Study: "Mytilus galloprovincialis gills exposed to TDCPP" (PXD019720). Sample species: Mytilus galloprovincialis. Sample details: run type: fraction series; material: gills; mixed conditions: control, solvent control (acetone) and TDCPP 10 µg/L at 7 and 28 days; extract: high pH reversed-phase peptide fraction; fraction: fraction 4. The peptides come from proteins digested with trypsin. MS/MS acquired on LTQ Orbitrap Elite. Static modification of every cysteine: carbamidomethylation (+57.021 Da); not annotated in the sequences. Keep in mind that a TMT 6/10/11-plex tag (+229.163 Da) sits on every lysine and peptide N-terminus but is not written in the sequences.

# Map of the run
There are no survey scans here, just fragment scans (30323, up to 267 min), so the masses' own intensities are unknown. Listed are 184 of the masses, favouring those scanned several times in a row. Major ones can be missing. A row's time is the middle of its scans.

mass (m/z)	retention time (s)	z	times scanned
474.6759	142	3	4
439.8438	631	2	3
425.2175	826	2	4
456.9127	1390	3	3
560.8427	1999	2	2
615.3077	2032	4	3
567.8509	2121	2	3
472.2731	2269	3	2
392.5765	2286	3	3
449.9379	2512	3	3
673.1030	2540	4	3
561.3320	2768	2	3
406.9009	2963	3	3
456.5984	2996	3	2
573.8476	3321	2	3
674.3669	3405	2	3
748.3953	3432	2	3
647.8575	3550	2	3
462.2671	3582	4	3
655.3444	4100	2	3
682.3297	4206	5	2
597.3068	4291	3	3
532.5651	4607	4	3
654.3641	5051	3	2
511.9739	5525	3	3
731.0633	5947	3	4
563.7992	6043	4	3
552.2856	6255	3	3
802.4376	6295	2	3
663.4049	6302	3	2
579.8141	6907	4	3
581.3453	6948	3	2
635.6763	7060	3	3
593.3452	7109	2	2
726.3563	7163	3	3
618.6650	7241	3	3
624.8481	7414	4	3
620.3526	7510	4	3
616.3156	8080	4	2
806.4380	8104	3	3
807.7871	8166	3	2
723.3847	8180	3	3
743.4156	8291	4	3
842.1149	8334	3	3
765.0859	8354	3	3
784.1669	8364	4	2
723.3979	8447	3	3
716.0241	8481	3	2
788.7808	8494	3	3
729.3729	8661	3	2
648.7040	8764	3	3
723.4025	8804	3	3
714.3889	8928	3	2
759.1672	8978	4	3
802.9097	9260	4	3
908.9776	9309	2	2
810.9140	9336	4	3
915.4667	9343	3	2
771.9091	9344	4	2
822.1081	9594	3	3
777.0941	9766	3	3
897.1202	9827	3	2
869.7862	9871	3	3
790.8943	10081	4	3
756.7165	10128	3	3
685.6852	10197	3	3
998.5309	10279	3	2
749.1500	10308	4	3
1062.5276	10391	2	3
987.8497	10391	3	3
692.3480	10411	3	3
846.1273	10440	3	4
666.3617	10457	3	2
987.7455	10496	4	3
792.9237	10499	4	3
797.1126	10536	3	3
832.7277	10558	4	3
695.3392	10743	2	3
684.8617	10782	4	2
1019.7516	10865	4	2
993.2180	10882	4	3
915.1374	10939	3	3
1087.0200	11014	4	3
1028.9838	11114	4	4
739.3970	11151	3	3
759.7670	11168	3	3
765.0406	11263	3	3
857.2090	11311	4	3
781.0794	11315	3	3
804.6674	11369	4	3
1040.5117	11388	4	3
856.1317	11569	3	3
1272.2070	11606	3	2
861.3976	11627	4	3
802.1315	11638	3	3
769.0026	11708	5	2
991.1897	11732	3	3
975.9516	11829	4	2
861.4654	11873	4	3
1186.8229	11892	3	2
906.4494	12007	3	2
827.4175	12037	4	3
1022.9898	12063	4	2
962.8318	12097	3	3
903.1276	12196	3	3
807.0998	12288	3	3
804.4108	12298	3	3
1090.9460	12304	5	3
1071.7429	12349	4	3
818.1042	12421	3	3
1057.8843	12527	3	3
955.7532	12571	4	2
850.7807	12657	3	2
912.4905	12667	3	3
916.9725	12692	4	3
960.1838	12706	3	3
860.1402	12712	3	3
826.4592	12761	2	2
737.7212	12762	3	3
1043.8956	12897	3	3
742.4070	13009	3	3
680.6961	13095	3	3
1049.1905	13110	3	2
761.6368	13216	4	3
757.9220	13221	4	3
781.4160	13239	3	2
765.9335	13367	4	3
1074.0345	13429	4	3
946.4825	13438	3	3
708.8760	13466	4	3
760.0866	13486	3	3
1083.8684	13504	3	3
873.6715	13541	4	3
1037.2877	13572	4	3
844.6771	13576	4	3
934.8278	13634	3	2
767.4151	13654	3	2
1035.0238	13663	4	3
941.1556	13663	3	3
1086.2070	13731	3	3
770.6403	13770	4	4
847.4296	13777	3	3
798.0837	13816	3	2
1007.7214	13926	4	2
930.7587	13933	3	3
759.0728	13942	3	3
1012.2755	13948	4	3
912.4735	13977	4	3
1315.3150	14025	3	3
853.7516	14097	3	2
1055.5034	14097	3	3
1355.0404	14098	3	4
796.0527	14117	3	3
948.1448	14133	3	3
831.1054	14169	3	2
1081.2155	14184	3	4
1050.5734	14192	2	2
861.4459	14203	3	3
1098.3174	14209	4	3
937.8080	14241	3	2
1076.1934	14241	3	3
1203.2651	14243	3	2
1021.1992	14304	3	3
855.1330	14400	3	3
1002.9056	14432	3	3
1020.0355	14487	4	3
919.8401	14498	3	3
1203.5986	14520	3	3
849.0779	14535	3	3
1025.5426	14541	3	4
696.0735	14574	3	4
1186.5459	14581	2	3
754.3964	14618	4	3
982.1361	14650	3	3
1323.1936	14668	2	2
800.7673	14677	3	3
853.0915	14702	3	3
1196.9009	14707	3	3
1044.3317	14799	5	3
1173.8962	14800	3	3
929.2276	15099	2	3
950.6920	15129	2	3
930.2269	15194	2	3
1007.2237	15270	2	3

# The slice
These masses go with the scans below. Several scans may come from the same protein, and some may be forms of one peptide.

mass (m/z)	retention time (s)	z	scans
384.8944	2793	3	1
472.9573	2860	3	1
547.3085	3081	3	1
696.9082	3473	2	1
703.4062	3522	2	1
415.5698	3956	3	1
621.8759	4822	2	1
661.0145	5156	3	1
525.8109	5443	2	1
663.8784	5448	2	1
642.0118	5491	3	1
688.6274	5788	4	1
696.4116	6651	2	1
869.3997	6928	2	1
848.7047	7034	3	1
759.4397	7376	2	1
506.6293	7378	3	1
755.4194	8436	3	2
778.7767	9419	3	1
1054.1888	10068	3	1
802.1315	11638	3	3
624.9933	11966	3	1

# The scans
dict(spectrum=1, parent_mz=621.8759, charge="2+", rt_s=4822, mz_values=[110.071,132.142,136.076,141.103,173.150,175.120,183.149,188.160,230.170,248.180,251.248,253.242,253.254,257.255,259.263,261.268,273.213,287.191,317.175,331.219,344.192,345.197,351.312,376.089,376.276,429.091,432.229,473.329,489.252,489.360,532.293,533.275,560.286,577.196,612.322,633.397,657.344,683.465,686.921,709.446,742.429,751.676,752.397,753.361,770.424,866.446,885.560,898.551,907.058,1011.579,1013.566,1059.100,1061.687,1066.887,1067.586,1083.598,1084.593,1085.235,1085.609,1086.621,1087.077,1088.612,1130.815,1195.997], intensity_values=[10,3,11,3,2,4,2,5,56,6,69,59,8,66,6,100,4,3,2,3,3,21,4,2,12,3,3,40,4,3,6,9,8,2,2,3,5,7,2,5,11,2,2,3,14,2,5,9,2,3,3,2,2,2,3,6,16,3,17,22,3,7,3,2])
Matches:
1. N[+0.9840]SGAPIPK, probability 99%
Protein: Calponin-homology (CH) domain-containing protein (MGAL_10B092334A, A0A8B6CFZ5)
Fragment assignments:
230.170	cleaved tag
345.197	b1
376.276	y1
432.229	b2
473.329	y2
489.252	b3
532.293	a4
560.286	b4
657.344	b5
683.465	y4
742.429	a6
770.424	b6
898.551	y7

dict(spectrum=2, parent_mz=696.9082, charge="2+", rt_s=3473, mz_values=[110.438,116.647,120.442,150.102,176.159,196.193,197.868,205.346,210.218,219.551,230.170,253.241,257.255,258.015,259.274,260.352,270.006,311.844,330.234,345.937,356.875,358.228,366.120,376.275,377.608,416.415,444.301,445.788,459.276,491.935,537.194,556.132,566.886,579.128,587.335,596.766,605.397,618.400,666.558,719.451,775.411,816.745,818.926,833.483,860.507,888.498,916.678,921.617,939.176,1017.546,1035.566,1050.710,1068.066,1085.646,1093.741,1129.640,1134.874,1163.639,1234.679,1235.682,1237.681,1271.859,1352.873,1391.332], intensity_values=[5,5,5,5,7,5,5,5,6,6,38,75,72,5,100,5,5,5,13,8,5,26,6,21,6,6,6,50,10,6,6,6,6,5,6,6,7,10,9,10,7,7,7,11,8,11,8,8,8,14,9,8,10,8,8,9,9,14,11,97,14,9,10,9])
Matches:
1. QTQSTLEK, probability 90%
Protein: Uncharacterized protein (MGAL_10B085439, A0A8B6H792)
Fragment assignments:
230.170	cleaved tag
330.234	a1
358.228	b1
376.275	y1
459.276	b2
587.335	b3
618.400	y3
719.451	y4
775.411	b5
860.507	a6
888.498	b6
1017.546	b7

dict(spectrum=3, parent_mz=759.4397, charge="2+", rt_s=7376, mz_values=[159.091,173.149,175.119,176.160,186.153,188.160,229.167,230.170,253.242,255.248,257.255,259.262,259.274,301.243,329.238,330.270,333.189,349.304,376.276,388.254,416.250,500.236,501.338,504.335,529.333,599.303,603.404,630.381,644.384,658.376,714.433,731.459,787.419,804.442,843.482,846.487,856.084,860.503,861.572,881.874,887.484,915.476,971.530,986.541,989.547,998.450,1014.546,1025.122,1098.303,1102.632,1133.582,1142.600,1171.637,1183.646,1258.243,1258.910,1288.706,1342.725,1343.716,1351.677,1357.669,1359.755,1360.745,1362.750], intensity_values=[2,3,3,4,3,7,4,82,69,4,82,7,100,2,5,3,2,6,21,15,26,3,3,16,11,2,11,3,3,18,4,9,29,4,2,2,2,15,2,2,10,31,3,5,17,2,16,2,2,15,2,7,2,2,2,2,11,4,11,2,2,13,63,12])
Matches:
1. WLEEQVQK, probability 99%
Protein: U1 small nuclear ribonucleoprotein C (MGAL_10B028598, A0A8B6DKA4)
Fragment assignments:
159.091	Imm-W
230.170	cleaved tag
376.276	y1
388.254	a1
416.250	b1
500.236	internal LEEQ
501.338	a2
504.335	y2
529.333	b2
603.404	y3
630.381	a3
658.376	b3
714.433	y4-NH3
731.459	y4
787.419	b4
843.482	y5-NH3
860.503	y5
887.484	a5
915.476	b5
971.530	y6-H2O
989.547	y6
1014.546	b6
1102.632	y7
1142.600	b7

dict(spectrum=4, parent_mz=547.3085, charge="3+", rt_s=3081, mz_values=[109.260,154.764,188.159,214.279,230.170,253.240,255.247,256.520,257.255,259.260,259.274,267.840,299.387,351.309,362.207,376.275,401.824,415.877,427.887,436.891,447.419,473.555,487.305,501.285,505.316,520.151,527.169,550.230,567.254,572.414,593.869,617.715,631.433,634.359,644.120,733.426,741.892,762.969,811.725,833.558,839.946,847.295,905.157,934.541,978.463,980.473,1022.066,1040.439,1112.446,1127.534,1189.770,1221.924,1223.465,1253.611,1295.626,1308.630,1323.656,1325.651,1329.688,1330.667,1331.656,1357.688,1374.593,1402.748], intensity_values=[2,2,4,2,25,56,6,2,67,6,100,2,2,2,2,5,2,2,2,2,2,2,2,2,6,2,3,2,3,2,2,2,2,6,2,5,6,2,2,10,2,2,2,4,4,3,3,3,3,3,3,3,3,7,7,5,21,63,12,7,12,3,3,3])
Matches:
1. CCKVEEK, probability 90%
Protein: Uncharacterized protein (MGAL_10B083169, A0A8B6CU91)
Fragment assignments:
230.170	cleaved tag
362.207	a1
376.275	y1
487.305	y2-H2O
505.316	y2
550.230	b2
634.359	y3
733.426	y4

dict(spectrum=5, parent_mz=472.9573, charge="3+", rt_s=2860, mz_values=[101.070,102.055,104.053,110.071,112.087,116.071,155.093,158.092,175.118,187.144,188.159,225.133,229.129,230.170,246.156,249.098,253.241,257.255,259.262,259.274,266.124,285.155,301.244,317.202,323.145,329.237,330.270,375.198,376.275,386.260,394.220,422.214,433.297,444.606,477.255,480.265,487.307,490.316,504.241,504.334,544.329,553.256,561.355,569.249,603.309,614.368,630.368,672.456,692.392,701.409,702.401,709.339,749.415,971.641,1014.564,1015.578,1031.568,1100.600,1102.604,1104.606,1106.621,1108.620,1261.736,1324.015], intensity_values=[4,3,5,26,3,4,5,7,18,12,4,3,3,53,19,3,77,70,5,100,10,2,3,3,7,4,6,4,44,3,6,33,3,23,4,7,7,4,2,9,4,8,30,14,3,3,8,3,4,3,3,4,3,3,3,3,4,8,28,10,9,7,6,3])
Matches:
1. VKQVEEAR, probability 90%
Protein: Spectrin beta (MGAL_10B018928, A0A8B6F9T9)
Fragment assignments:
101.070	Imm-Q
102.055	Imm-E
112.087	Imm-R-NH3
158.092	y1-NH3
175.118	y1
229.129	y2-NH3
230.170	cleaved tag
246.156	y2
301.244	a1
329.237	b1
375.198	y3
504.241	y4
603.309	y5

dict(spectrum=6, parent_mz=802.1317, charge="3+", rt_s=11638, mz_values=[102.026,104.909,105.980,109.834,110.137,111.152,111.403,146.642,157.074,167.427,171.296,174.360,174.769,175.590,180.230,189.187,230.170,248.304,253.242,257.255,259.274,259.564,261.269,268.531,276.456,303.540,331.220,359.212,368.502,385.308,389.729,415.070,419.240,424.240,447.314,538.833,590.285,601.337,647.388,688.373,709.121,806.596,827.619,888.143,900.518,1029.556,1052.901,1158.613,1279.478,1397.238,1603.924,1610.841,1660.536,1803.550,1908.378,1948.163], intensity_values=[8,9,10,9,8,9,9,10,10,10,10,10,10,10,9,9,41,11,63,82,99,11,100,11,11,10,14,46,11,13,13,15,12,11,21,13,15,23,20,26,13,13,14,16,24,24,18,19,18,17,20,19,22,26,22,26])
Matches:
1. EIESIVEELKEAEAK, probability 99%
Protein: Spectrin beta (MGAL_10B018928, A0A8B6F9T9)
Fragment assignments:
230.170	cleaved tag
331.220	a1
359.212	b1
447.314	y2
601.337	b3
647.388	y4
688.373	b4
900.518	b6
1029.556	b7
1158.613	b8
1603.924	y10

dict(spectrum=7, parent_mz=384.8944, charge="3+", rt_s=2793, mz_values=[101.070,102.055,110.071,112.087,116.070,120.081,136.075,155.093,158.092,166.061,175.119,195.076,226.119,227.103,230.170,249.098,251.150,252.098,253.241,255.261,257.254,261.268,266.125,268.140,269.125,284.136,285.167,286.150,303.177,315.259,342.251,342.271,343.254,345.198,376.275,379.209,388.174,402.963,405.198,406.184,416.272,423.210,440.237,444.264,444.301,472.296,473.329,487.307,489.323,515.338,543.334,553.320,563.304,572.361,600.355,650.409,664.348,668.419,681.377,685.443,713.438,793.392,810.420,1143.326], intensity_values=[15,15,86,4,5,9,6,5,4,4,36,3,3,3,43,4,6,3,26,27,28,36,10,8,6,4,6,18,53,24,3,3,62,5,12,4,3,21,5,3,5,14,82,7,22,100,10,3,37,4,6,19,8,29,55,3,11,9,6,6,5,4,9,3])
Matches:
1. LEQLHQR, probability 99%
Protein: Spectrin beta (MGAL_10B018928, A0A8B6F9T9)
Fragment assignments:
101.070	Imm-Q
102.055	Imm-E
110.071	Imm-H
112.087	Imm-R-NH3
158.092	y1-NH3
175.119	y1
230.170	cleaved tag
251.150	internal LH
266.125	internal HQ
285.167	y2-H2O
286.150	y2-NH3
303.177	y2
315.259	a1
343.254	b1
379.209	internal QLH
423.210	y3-NH3
440.237	y3
444.301	a2
472.296	b2
553.320	y4
572.361	a3
600.355	b3
664.348	y5-NH3
681.377	y5
685.443	a4
713.438	b4
793.392	y6-NH3
810.420	y6

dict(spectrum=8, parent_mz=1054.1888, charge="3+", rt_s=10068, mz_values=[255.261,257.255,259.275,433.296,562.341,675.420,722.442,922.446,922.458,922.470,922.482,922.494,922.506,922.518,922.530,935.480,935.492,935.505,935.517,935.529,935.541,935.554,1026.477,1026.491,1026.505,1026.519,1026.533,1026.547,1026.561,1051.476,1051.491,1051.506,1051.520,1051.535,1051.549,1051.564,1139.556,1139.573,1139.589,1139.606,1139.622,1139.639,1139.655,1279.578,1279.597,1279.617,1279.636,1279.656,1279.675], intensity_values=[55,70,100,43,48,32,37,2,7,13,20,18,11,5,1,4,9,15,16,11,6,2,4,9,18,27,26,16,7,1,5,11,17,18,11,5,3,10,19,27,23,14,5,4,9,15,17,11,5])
Matches:
1. HLLESGCLAEEVENADIESCIEGK, probability 90%
Protein: Uncharacterized protein (MGAL_10B083169, A0A8B6CU91)
Fragment assignments:
433.296	y2
562.341	y3
675.420	y4
722.442	b4
922.482	y6
1026.519	b7
1051.535	y7
1139.606	b8
1279.636	y9

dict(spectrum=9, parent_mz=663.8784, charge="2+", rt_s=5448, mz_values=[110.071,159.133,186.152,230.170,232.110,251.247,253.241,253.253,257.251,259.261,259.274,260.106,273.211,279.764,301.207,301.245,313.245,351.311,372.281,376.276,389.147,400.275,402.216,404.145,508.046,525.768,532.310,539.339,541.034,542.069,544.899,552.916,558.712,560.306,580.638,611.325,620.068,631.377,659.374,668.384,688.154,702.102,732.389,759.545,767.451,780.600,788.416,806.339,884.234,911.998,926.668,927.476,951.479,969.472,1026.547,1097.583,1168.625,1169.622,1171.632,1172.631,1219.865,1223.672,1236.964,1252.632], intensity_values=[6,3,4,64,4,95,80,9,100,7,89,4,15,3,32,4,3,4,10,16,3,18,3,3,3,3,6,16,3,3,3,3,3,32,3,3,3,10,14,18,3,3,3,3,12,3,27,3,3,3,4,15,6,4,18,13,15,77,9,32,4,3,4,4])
Matches:
1. AVCVEYK, probability 99%
Protein: Uncharacterized protein (MGAL_10B007154, A0A8B6E653)
Fragment assignments:
230.170	cleaved tag
273.211	a1
301.207	b1
372.281	a2
376.276	y1
389.147	internal CVE
400.275	b2
532.310	a3
539.339	y2
560.306	b3
631.377	a4
659.374	b4
668.384	y3
767.451	y4
788.416	b5
927.476	y5
951.479	b6
1026.547	y6

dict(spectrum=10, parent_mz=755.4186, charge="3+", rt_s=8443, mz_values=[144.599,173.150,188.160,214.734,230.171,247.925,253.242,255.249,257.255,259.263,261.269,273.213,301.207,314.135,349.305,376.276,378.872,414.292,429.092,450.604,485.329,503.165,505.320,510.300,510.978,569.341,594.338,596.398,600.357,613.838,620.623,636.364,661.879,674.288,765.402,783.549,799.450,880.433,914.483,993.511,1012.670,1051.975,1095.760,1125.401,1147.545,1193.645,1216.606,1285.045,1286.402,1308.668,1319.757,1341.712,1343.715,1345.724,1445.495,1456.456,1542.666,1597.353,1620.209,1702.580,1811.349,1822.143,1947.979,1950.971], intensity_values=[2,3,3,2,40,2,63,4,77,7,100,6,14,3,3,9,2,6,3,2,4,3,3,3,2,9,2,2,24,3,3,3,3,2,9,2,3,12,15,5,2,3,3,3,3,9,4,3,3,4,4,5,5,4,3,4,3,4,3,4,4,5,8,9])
Matches:
1. ALADAQDKLDEMEK, probability 99%
Protein: Spectrin beta (MGAL_10B018928, A0A8B6F9T9)
Fragment assignments:
230.171	cleaved tag
273.213	a1
301.207	b1
376.276	y1
414.292	b2
485.329	b3
505.320	y2
600.357	b4
636.364	y3
765.402	y4
799.450	b6
880.433	y5
914.483	b7
993.511	y6

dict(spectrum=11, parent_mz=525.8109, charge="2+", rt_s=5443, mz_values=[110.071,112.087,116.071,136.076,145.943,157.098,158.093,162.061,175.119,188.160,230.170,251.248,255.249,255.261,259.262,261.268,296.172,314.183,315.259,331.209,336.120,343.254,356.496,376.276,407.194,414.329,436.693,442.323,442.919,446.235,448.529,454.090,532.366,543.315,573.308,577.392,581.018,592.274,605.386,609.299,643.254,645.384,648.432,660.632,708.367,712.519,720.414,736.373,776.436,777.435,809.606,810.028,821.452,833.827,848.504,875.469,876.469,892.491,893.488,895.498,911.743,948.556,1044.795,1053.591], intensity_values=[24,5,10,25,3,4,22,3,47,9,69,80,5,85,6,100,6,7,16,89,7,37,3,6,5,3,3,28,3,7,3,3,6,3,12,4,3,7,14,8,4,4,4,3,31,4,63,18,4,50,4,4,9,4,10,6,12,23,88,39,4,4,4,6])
Matches:
1. LVYDGVR, probability 99%
Protein: Catenin alpha-like (AM593_09230, A0A3L5TRQ9)
Fragment assignments:
112.087	Imm-R-NH3
136.076	Imm-Y
158.093	y1-NH3
175.119	y1
230.170	cleaved tag
314.183	y3-NH3
315.259	a1
331.209	y3
336.120	internal YDG
343.254	b1
414.329	a2
442.323	b2
446.235	y4
577.392	a3
592.274	y5-NH3
605.386	b3
609.299	y5
708.367	y6
720.414	b4
777.435	b5

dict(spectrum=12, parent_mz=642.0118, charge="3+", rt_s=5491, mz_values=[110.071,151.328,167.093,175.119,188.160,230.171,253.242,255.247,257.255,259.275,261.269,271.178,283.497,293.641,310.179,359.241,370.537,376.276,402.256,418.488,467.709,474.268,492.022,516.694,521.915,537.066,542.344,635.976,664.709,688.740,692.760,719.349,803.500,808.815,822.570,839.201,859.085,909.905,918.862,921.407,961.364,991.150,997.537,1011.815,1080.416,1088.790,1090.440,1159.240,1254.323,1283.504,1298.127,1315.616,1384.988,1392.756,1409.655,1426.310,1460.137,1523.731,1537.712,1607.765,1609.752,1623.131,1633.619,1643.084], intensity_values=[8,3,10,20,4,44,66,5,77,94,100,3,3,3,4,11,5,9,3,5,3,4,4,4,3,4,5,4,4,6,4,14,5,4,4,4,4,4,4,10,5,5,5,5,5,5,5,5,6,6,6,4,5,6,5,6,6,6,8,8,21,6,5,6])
Matches:
1. SKESLSDNMDAIR, probability 85%
Protein: Spectrin beta (MGAL_10B018928, A0A8B6F9T9)
Fragment assignments:
175.119	y1
230.171	cleaved tag
271.178	y2-NH3
359.241	y3
402.256	b3(2+)
474.268	y4
719.349	y6
803.500	b3
921.407	y8

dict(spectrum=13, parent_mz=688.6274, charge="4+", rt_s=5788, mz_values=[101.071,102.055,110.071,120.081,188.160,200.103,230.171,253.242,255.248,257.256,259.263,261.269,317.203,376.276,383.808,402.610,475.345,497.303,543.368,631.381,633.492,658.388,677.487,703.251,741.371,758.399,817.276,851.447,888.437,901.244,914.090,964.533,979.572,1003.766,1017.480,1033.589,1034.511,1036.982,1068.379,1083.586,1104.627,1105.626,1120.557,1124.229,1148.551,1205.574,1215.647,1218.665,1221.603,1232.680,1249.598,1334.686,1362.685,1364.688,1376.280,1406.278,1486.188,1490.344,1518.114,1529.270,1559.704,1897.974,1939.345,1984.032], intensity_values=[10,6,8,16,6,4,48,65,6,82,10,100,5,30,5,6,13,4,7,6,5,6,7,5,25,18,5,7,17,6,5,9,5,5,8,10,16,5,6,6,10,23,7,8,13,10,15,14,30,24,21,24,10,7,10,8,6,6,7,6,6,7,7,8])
Matches:
1. RQEDFENTLQAQDDKVK, probability 99%
Protein: Spectrin beta (MGAL_10B018928, A0A8B6F9T9)
Fragment assignments:
101.071	Imm-Q
102.055	Imm-E
120.081	Imm-F
230.171	cleaved tag
376.276	y1
475.345	y2
497.303	b2-NH3
631.381	y7(2+)
741.371	b4-NH3
758.399	b4
888.437	b5-NH3
1017.480	b6-NH3
1034.511	b6
1120.557	a7
1148.551	b7
1221.603	a8
1249.598	b8
1334.686	a9
1362.685	b9

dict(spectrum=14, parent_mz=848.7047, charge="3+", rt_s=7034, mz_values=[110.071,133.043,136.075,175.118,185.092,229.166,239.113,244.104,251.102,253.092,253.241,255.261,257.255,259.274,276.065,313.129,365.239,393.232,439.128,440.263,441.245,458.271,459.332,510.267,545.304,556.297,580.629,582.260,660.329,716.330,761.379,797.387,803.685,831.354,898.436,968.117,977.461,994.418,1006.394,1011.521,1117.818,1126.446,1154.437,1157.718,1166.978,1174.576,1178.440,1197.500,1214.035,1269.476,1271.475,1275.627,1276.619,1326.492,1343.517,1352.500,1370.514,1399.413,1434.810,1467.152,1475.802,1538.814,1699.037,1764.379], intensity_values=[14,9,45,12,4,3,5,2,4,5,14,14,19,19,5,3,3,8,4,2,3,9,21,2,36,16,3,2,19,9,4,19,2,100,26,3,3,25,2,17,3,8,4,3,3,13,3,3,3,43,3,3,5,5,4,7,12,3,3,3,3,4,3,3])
Matches:
1. YYCDYCDTYLTHDSPSVR, probability 99%
Protein: U1 small nuclear ribonucleoprotein C (MGAL_10B028598, A0A8B6DKA4)
Fragment assignments:
110.071	Imm-H
133.043	Imm-C(cam)
136.075	Imm-Y
175.118	y1
185.092	internal SP
239.113	internal TH
253.092	internal HD
276.065	internal CD
365.239	a1
393.232	b1
439.128	internal YCD
440.263	y4-H2O
441.245	y4-NH3
458.271	y4
545.304	y5
556.297	b2
660.329	y6
716.330	b3
797.387	y7
831.354	b4
898.436	y8
994.418	b5
1011.521	y9
1126.446	a6
1154.437	b6
1174.576	y10
1269.476	b7
1275.627	y11
1352.500	b8-H2O
1370.514	b8

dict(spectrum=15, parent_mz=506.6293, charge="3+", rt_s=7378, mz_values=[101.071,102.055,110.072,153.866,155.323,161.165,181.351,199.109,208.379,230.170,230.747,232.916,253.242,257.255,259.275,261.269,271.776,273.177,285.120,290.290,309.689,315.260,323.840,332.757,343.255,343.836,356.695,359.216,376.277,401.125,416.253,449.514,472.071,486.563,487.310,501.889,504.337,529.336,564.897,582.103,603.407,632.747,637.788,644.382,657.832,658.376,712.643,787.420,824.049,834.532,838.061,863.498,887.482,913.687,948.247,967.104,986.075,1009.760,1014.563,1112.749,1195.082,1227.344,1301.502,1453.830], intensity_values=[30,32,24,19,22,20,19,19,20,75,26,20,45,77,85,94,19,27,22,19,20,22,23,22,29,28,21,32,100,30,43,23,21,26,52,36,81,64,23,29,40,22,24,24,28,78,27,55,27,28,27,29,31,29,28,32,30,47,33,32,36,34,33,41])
Same neutral mass as scan 3, in a different charge state and at about the same time. Shared peaks include scan 3's b1, b2, b3, b4, b6, y1, y2 and y3.
Matches:
1. WLEEQVQK, probability 99%
Protein: U1 small nuclear ribonucleoprotein C (MGAL_10B028598, A0A8B6DKA4)
Fragment assignments:
101.071	Imm-Q
102.055	Imm-E
230.170	cleaved tag
376.277	y1
416.253	b1
487.310	y2-NH3
504.337	y2
529.336	b2
603.407	y3
658.376	b3
787.420	b4
1014.563	b6

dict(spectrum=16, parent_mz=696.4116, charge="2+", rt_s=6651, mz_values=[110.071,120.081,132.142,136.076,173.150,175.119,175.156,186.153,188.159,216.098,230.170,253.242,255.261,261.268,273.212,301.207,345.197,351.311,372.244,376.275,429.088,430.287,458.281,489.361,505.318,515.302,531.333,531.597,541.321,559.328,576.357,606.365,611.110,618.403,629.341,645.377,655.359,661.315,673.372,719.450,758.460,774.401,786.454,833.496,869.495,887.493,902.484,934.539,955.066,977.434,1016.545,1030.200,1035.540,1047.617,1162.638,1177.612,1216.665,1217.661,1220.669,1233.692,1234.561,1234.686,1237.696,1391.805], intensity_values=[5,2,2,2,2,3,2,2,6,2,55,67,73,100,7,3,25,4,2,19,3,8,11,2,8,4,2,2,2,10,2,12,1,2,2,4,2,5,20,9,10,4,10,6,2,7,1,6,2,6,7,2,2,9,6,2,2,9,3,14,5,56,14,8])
Matches:
1. DLTNLTEK, probability 99%
Protein: Spectrin beta (MGAL_10B018928, A0A8B6F9T9)
Fragment assignments:
230.170	cleaved tag
345.197	b1
376.275	y1
430.287	a2
458.281	b2
505.318	y2
531.333	a3
541.321	b3-H2O
559.328	b3
606.365	y3
645.377	a4
655.359	b4-H2O
673.372	b4
719.450	y4
758.460	a5
786.454	b5
833.496	y5
869.495	b6-H2O
934.539	y6
1016.545	b7
1047.617	y7
1391.805	parent

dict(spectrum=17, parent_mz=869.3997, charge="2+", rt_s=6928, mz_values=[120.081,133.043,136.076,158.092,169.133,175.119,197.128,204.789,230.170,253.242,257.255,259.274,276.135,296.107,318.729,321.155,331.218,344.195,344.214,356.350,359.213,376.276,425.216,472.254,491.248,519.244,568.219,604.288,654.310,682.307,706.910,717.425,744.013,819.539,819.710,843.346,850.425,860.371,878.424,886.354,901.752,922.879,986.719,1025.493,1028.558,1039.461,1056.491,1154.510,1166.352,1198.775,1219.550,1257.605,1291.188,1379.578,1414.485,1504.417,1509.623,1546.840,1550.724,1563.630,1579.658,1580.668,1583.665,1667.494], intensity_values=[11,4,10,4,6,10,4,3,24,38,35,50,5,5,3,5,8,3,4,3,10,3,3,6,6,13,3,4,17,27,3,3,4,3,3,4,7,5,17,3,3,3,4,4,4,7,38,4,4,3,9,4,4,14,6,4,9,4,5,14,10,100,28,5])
Matches:
1. ECYPVFQCSYR, probability 99%
Protein: Uncharacterized protein (MGAL_10B007154, A0A8B6E653)
Fragment assignments:
120.081	Imm-F
133.043	Imm-C(cam)
136.076	Imm-Y
158.092	y1-NH3
175.119	y1
230.170	cleaved tag
321.155	y2-NH3
331.218	a1
344.195	internal PVF
359.213	b1
425.216	y3
472.254	internal PVFQ
491.248	a2
519.244	b2
568.219	y4-NH3
654.310	a3
682.307	b3
843.346	y6-NH3
860.371	y6
878.424	b5
1025.493	b6
1039.461	y8-NH3
1056.491	y8
1219.550	y9
1379.578	y10

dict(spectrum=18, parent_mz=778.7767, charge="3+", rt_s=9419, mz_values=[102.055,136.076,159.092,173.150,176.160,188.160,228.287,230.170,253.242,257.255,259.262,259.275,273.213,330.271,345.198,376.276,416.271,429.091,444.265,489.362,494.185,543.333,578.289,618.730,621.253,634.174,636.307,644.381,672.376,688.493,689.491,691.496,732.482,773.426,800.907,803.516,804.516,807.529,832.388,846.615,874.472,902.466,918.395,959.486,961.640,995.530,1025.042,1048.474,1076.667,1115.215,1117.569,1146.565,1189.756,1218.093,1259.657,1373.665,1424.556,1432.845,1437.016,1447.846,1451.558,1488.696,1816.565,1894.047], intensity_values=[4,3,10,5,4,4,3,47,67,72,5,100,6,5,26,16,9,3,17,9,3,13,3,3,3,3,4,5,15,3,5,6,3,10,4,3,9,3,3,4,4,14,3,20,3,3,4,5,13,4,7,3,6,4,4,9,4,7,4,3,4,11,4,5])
Matches:
1. DVVETEGWIDDKLK, probability 99%
Protein: Spectrin beta (MGAL_10B018928, A0A8B6F9T9)
Fragment assignments:
102.055	Imm-E
159.092	Imm-W
230.170	cleaved tag
345.198	b1
376.276	y1
416.271	a2
444.265	b2
489.362	y2
543.333	b3
644.381	a4
672.376	b4
773.426	b5
846.615	y3
874.472	a6
902.466	b6
959.486	b7
961.640	y4
1076.667	y5
1189.756	y6
1373.665	b10
1432.845	y8
1488.696	b11

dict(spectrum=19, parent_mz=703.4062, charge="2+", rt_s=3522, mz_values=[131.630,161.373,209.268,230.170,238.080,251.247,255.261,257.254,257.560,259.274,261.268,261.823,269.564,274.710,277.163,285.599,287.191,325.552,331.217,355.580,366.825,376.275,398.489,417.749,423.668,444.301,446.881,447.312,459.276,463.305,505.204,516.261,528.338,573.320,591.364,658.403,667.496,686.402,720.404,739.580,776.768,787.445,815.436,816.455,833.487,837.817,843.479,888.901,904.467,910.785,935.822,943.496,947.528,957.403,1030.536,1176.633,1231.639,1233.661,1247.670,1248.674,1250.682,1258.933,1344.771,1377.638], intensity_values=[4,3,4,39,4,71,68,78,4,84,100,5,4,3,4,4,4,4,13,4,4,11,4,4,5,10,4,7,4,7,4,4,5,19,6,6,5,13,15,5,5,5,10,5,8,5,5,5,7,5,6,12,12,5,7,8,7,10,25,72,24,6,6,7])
Matches:
1. TQNLEQSK, probability 99%
Protein: Spectrin beta (MGAL_10B018928, A0A8B6F9T9)
Fragment assignments:
230.170	cleaved tag
331.217	b1
376.275	y1
459.276	b2
463.305	y2
573.320	b3
591.364	y3
658.403	a4
686.402	b4
720.404	y4
787.445	a5
815.436	b5
816.455	y5-NH3
833.487	y5
943.496	b6
947.528	y6
1030.536	b7

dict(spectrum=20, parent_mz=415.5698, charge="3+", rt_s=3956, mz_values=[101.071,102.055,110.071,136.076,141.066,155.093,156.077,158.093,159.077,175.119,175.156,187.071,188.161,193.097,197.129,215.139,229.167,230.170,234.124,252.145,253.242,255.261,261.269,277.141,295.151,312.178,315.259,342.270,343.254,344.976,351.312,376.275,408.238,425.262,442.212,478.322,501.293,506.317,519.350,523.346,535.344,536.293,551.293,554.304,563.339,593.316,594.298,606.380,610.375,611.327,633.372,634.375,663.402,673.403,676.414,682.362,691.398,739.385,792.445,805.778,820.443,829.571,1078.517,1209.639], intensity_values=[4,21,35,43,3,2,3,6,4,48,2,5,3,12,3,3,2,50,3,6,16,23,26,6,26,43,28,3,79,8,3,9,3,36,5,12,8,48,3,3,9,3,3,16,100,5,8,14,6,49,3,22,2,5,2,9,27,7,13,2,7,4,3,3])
Matches:
1. LYGAGEIHR, probability 99%
Protein: Spectrin beta (MGAL_10B018928, A0A8B6F9T9)
Fragment assignments:
102.055	Imm-E
110.071	Imm-H
136.076	Imm-Y
158.093	y1-NH3
159.077	internal GE-CO
175.119	y1
187.071	internal GE
230.170	cleaved tag
295.151	y2-NH3
312.178	y2
315.259	a1
343.254	b1
408.238	y3-NH3
425.262	y3
478.322	a2
506.317	b2
535.344	a3
536.293	y4-H2O
554.304	y4
563.339	b3
593.316	y5-H2O
594.298	y5-NH3
606.380	a4
611.327	y5
634.375	b4
663.402	a5
682.362	y6
691.398	b5
739.385	y7
792.445	a6
820.443	b6

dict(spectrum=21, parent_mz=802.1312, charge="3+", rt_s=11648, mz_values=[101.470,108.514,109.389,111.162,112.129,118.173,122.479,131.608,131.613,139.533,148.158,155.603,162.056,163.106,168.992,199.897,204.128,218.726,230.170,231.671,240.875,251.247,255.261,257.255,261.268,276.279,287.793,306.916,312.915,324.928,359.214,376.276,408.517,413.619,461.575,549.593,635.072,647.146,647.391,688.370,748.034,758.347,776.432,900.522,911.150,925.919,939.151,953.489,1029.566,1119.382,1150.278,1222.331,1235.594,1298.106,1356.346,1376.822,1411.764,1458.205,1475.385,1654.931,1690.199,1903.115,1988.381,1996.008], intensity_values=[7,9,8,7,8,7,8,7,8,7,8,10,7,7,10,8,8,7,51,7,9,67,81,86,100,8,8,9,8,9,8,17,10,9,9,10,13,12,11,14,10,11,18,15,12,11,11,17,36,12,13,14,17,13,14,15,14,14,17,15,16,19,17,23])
The same precursor as scan 6 and at about the same time. Recurring here: that scan's b1, b4, b6, b7 and y4.
Matches:
1. EIESIVEELKEAEAK, probability 90%
Protein: Spectrin beta (MGAL_10B018928, A0A8B6F9T9)
Fragment assignments:
230.170	cleaved tag
359.214	b1
376.276	y1
647.391	y4
688.370	b4
776.432	y5
900.522	b6
1029.566	b7

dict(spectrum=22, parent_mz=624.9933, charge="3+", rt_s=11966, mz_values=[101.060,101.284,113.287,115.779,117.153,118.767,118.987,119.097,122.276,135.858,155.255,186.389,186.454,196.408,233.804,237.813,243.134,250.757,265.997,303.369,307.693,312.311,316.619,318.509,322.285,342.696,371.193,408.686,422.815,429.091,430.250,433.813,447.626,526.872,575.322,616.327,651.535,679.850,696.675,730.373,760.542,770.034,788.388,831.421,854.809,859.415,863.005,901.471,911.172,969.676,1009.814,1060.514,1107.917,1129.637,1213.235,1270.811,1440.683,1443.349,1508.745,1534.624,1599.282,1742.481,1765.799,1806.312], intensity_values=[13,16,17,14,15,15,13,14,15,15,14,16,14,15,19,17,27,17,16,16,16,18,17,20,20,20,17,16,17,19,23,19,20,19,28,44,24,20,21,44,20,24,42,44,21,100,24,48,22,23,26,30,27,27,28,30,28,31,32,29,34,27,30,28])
Matches:
1. EAWNELLEQIENR, probability 99%
Protein: Spectrin beta (MGAL_10B018928, A0A8B6F9T9)
Fragment assignments:
430.250	b2
616.327	b3
730.373	b4
788.388	y6
831.421	a5
859.415	b5
901.471	y7

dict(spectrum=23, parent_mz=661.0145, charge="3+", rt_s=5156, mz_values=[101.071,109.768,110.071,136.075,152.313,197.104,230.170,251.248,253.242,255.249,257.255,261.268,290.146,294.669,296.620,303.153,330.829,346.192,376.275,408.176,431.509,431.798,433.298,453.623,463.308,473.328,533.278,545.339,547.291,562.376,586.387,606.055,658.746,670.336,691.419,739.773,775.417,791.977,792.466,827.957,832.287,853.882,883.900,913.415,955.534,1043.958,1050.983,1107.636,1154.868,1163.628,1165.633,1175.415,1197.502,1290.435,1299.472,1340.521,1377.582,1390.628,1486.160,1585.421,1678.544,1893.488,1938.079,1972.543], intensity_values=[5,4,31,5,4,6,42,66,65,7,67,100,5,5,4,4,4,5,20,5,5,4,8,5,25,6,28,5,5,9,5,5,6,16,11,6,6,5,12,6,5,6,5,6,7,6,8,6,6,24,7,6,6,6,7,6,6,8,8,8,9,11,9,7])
Matches:
1. TSDHQDLYTEVSK, probability 99%
Protein: Uncharacterized protein (MGAL_10B072946, A0A8B6GGX9)
Fragment assignments:
101.071	Imm-Q
110.071	Imm-H
136.075	Imm-Y
230.170	cleaved tag
376.275	y1
463.308	y2
533.278	b3
562.376	y3
670.336	b4
691.419	y4
792.466	y5
913.415	b6
955.534	y6
1165.633	y8-H2O

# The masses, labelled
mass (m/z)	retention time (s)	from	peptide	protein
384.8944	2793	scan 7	LEQLHQR	Spectrin beta (A0A8B6F9T9)
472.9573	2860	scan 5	VKQVEEAR	Spectrin beta (A0A8B6F9T9)
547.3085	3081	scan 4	CCKVEEK	Uncharacterized protein (A0A8B6CU91)
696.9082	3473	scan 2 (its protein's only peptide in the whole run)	QTQSTLEK	Uncharacterized protein (A0A8B6H792) (rests on one peptide)
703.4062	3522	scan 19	TQNLEQSK	Spectrin beta (A0A8B6F9T9)
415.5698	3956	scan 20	LYGAGEIHR	Spectrin beta (A0A8B6F9T9)
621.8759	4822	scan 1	N[+0.9840]SGAPIPK	Calponin-homology (CH) domain-containing protein (A0A8B6CFZ5)
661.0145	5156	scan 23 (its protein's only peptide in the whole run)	TSDHQDLYTEVSK	Uncharacterized protein (A0A8B6GGX9) (rests on one peptide)
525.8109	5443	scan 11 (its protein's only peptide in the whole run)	LVYDGVR	Catenin alpha-like (A0A3L5TRQ9) (rests on one peptide)
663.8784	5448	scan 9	AVCVEYK	Uncharacterized protein (A0A8B6E653)
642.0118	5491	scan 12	SKESLSDNMDAIR	Spectrin beta (A0A8B6F9T9)
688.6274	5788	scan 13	RQEDFENTLQAQDDKVK	Spectrin beta (A0A8B6F9T9)
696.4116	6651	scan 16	DLTNLTEK	Spectrin beta (A0A8B6F9T9)
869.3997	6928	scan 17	ECYPVFQCSYR	Uncharacterized protein (A0A8B6E653)
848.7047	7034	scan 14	YYCDYCDTYLTHDSPSVR	U1 small nuclear ribonucleoprotein C (A0A8B6DKA4)
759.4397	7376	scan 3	WLEEQVQK	U1 small nuclear ribonucleoprotein C (A0A8B6DKA4)
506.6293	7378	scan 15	WLEEQVQK	U1 small nuclear ribonucleoprotein C (A0A8B6DKA4)
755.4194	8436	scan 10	ALADAQDKLDEMEK	Spectrin beta (A0A8B6F9T9)
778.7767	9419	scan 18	DVVETEGWIDDKLK	Spectrin beta (A0A8B6F9T9)
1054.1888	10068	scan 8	HLLESGCLAEEVENADIESCIEGK	Uncharacterized protein (A0A8B6CU91)
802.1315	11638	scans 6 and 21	EIESIVEELKEAEAK	Spectrin beta (A0A8B6F9T9)
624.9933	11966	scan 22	EAWNELLEQIENR	Spectrin beta (A0A8B6F9T9)

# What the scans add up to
- Scans 3, 14 and 15: 2 peptides of U1 small nuclear ribonucleoprotein C (MGAL_10B028598, A0A8B6DKA4). These scans cover residues 3-20 and 40-47 of its 167 residues.
- Scans 4 and 8: 2 peptides of Uncharacterized protein (MGAL_10B083169, A0A8B6CU91). These scans cover residues 144-167 and 191-197 of its 242 residues.
- Scans 5, 6, 7, 10, 12, 13, 16, 18, 19, 20, 21 and 22: 11 peptides of Spectrin beta (MGAL_10B018928, A0A8B6F9T9). These scans cover residues 437-443, 553-567, 979-991, 1310-1326, 1405-1412, 1488-1501, 1791-1798, 1884-1896, 1900-1908, 2091-2098 and 2230-2243 of its 2377 residues.
- Scans 9 and 17: 2 peptides of Uncharacterized protein (MGAL_10B007154, A0A8B6E653). These scans cover residues 24-34 and 91-97 of its 179 residues.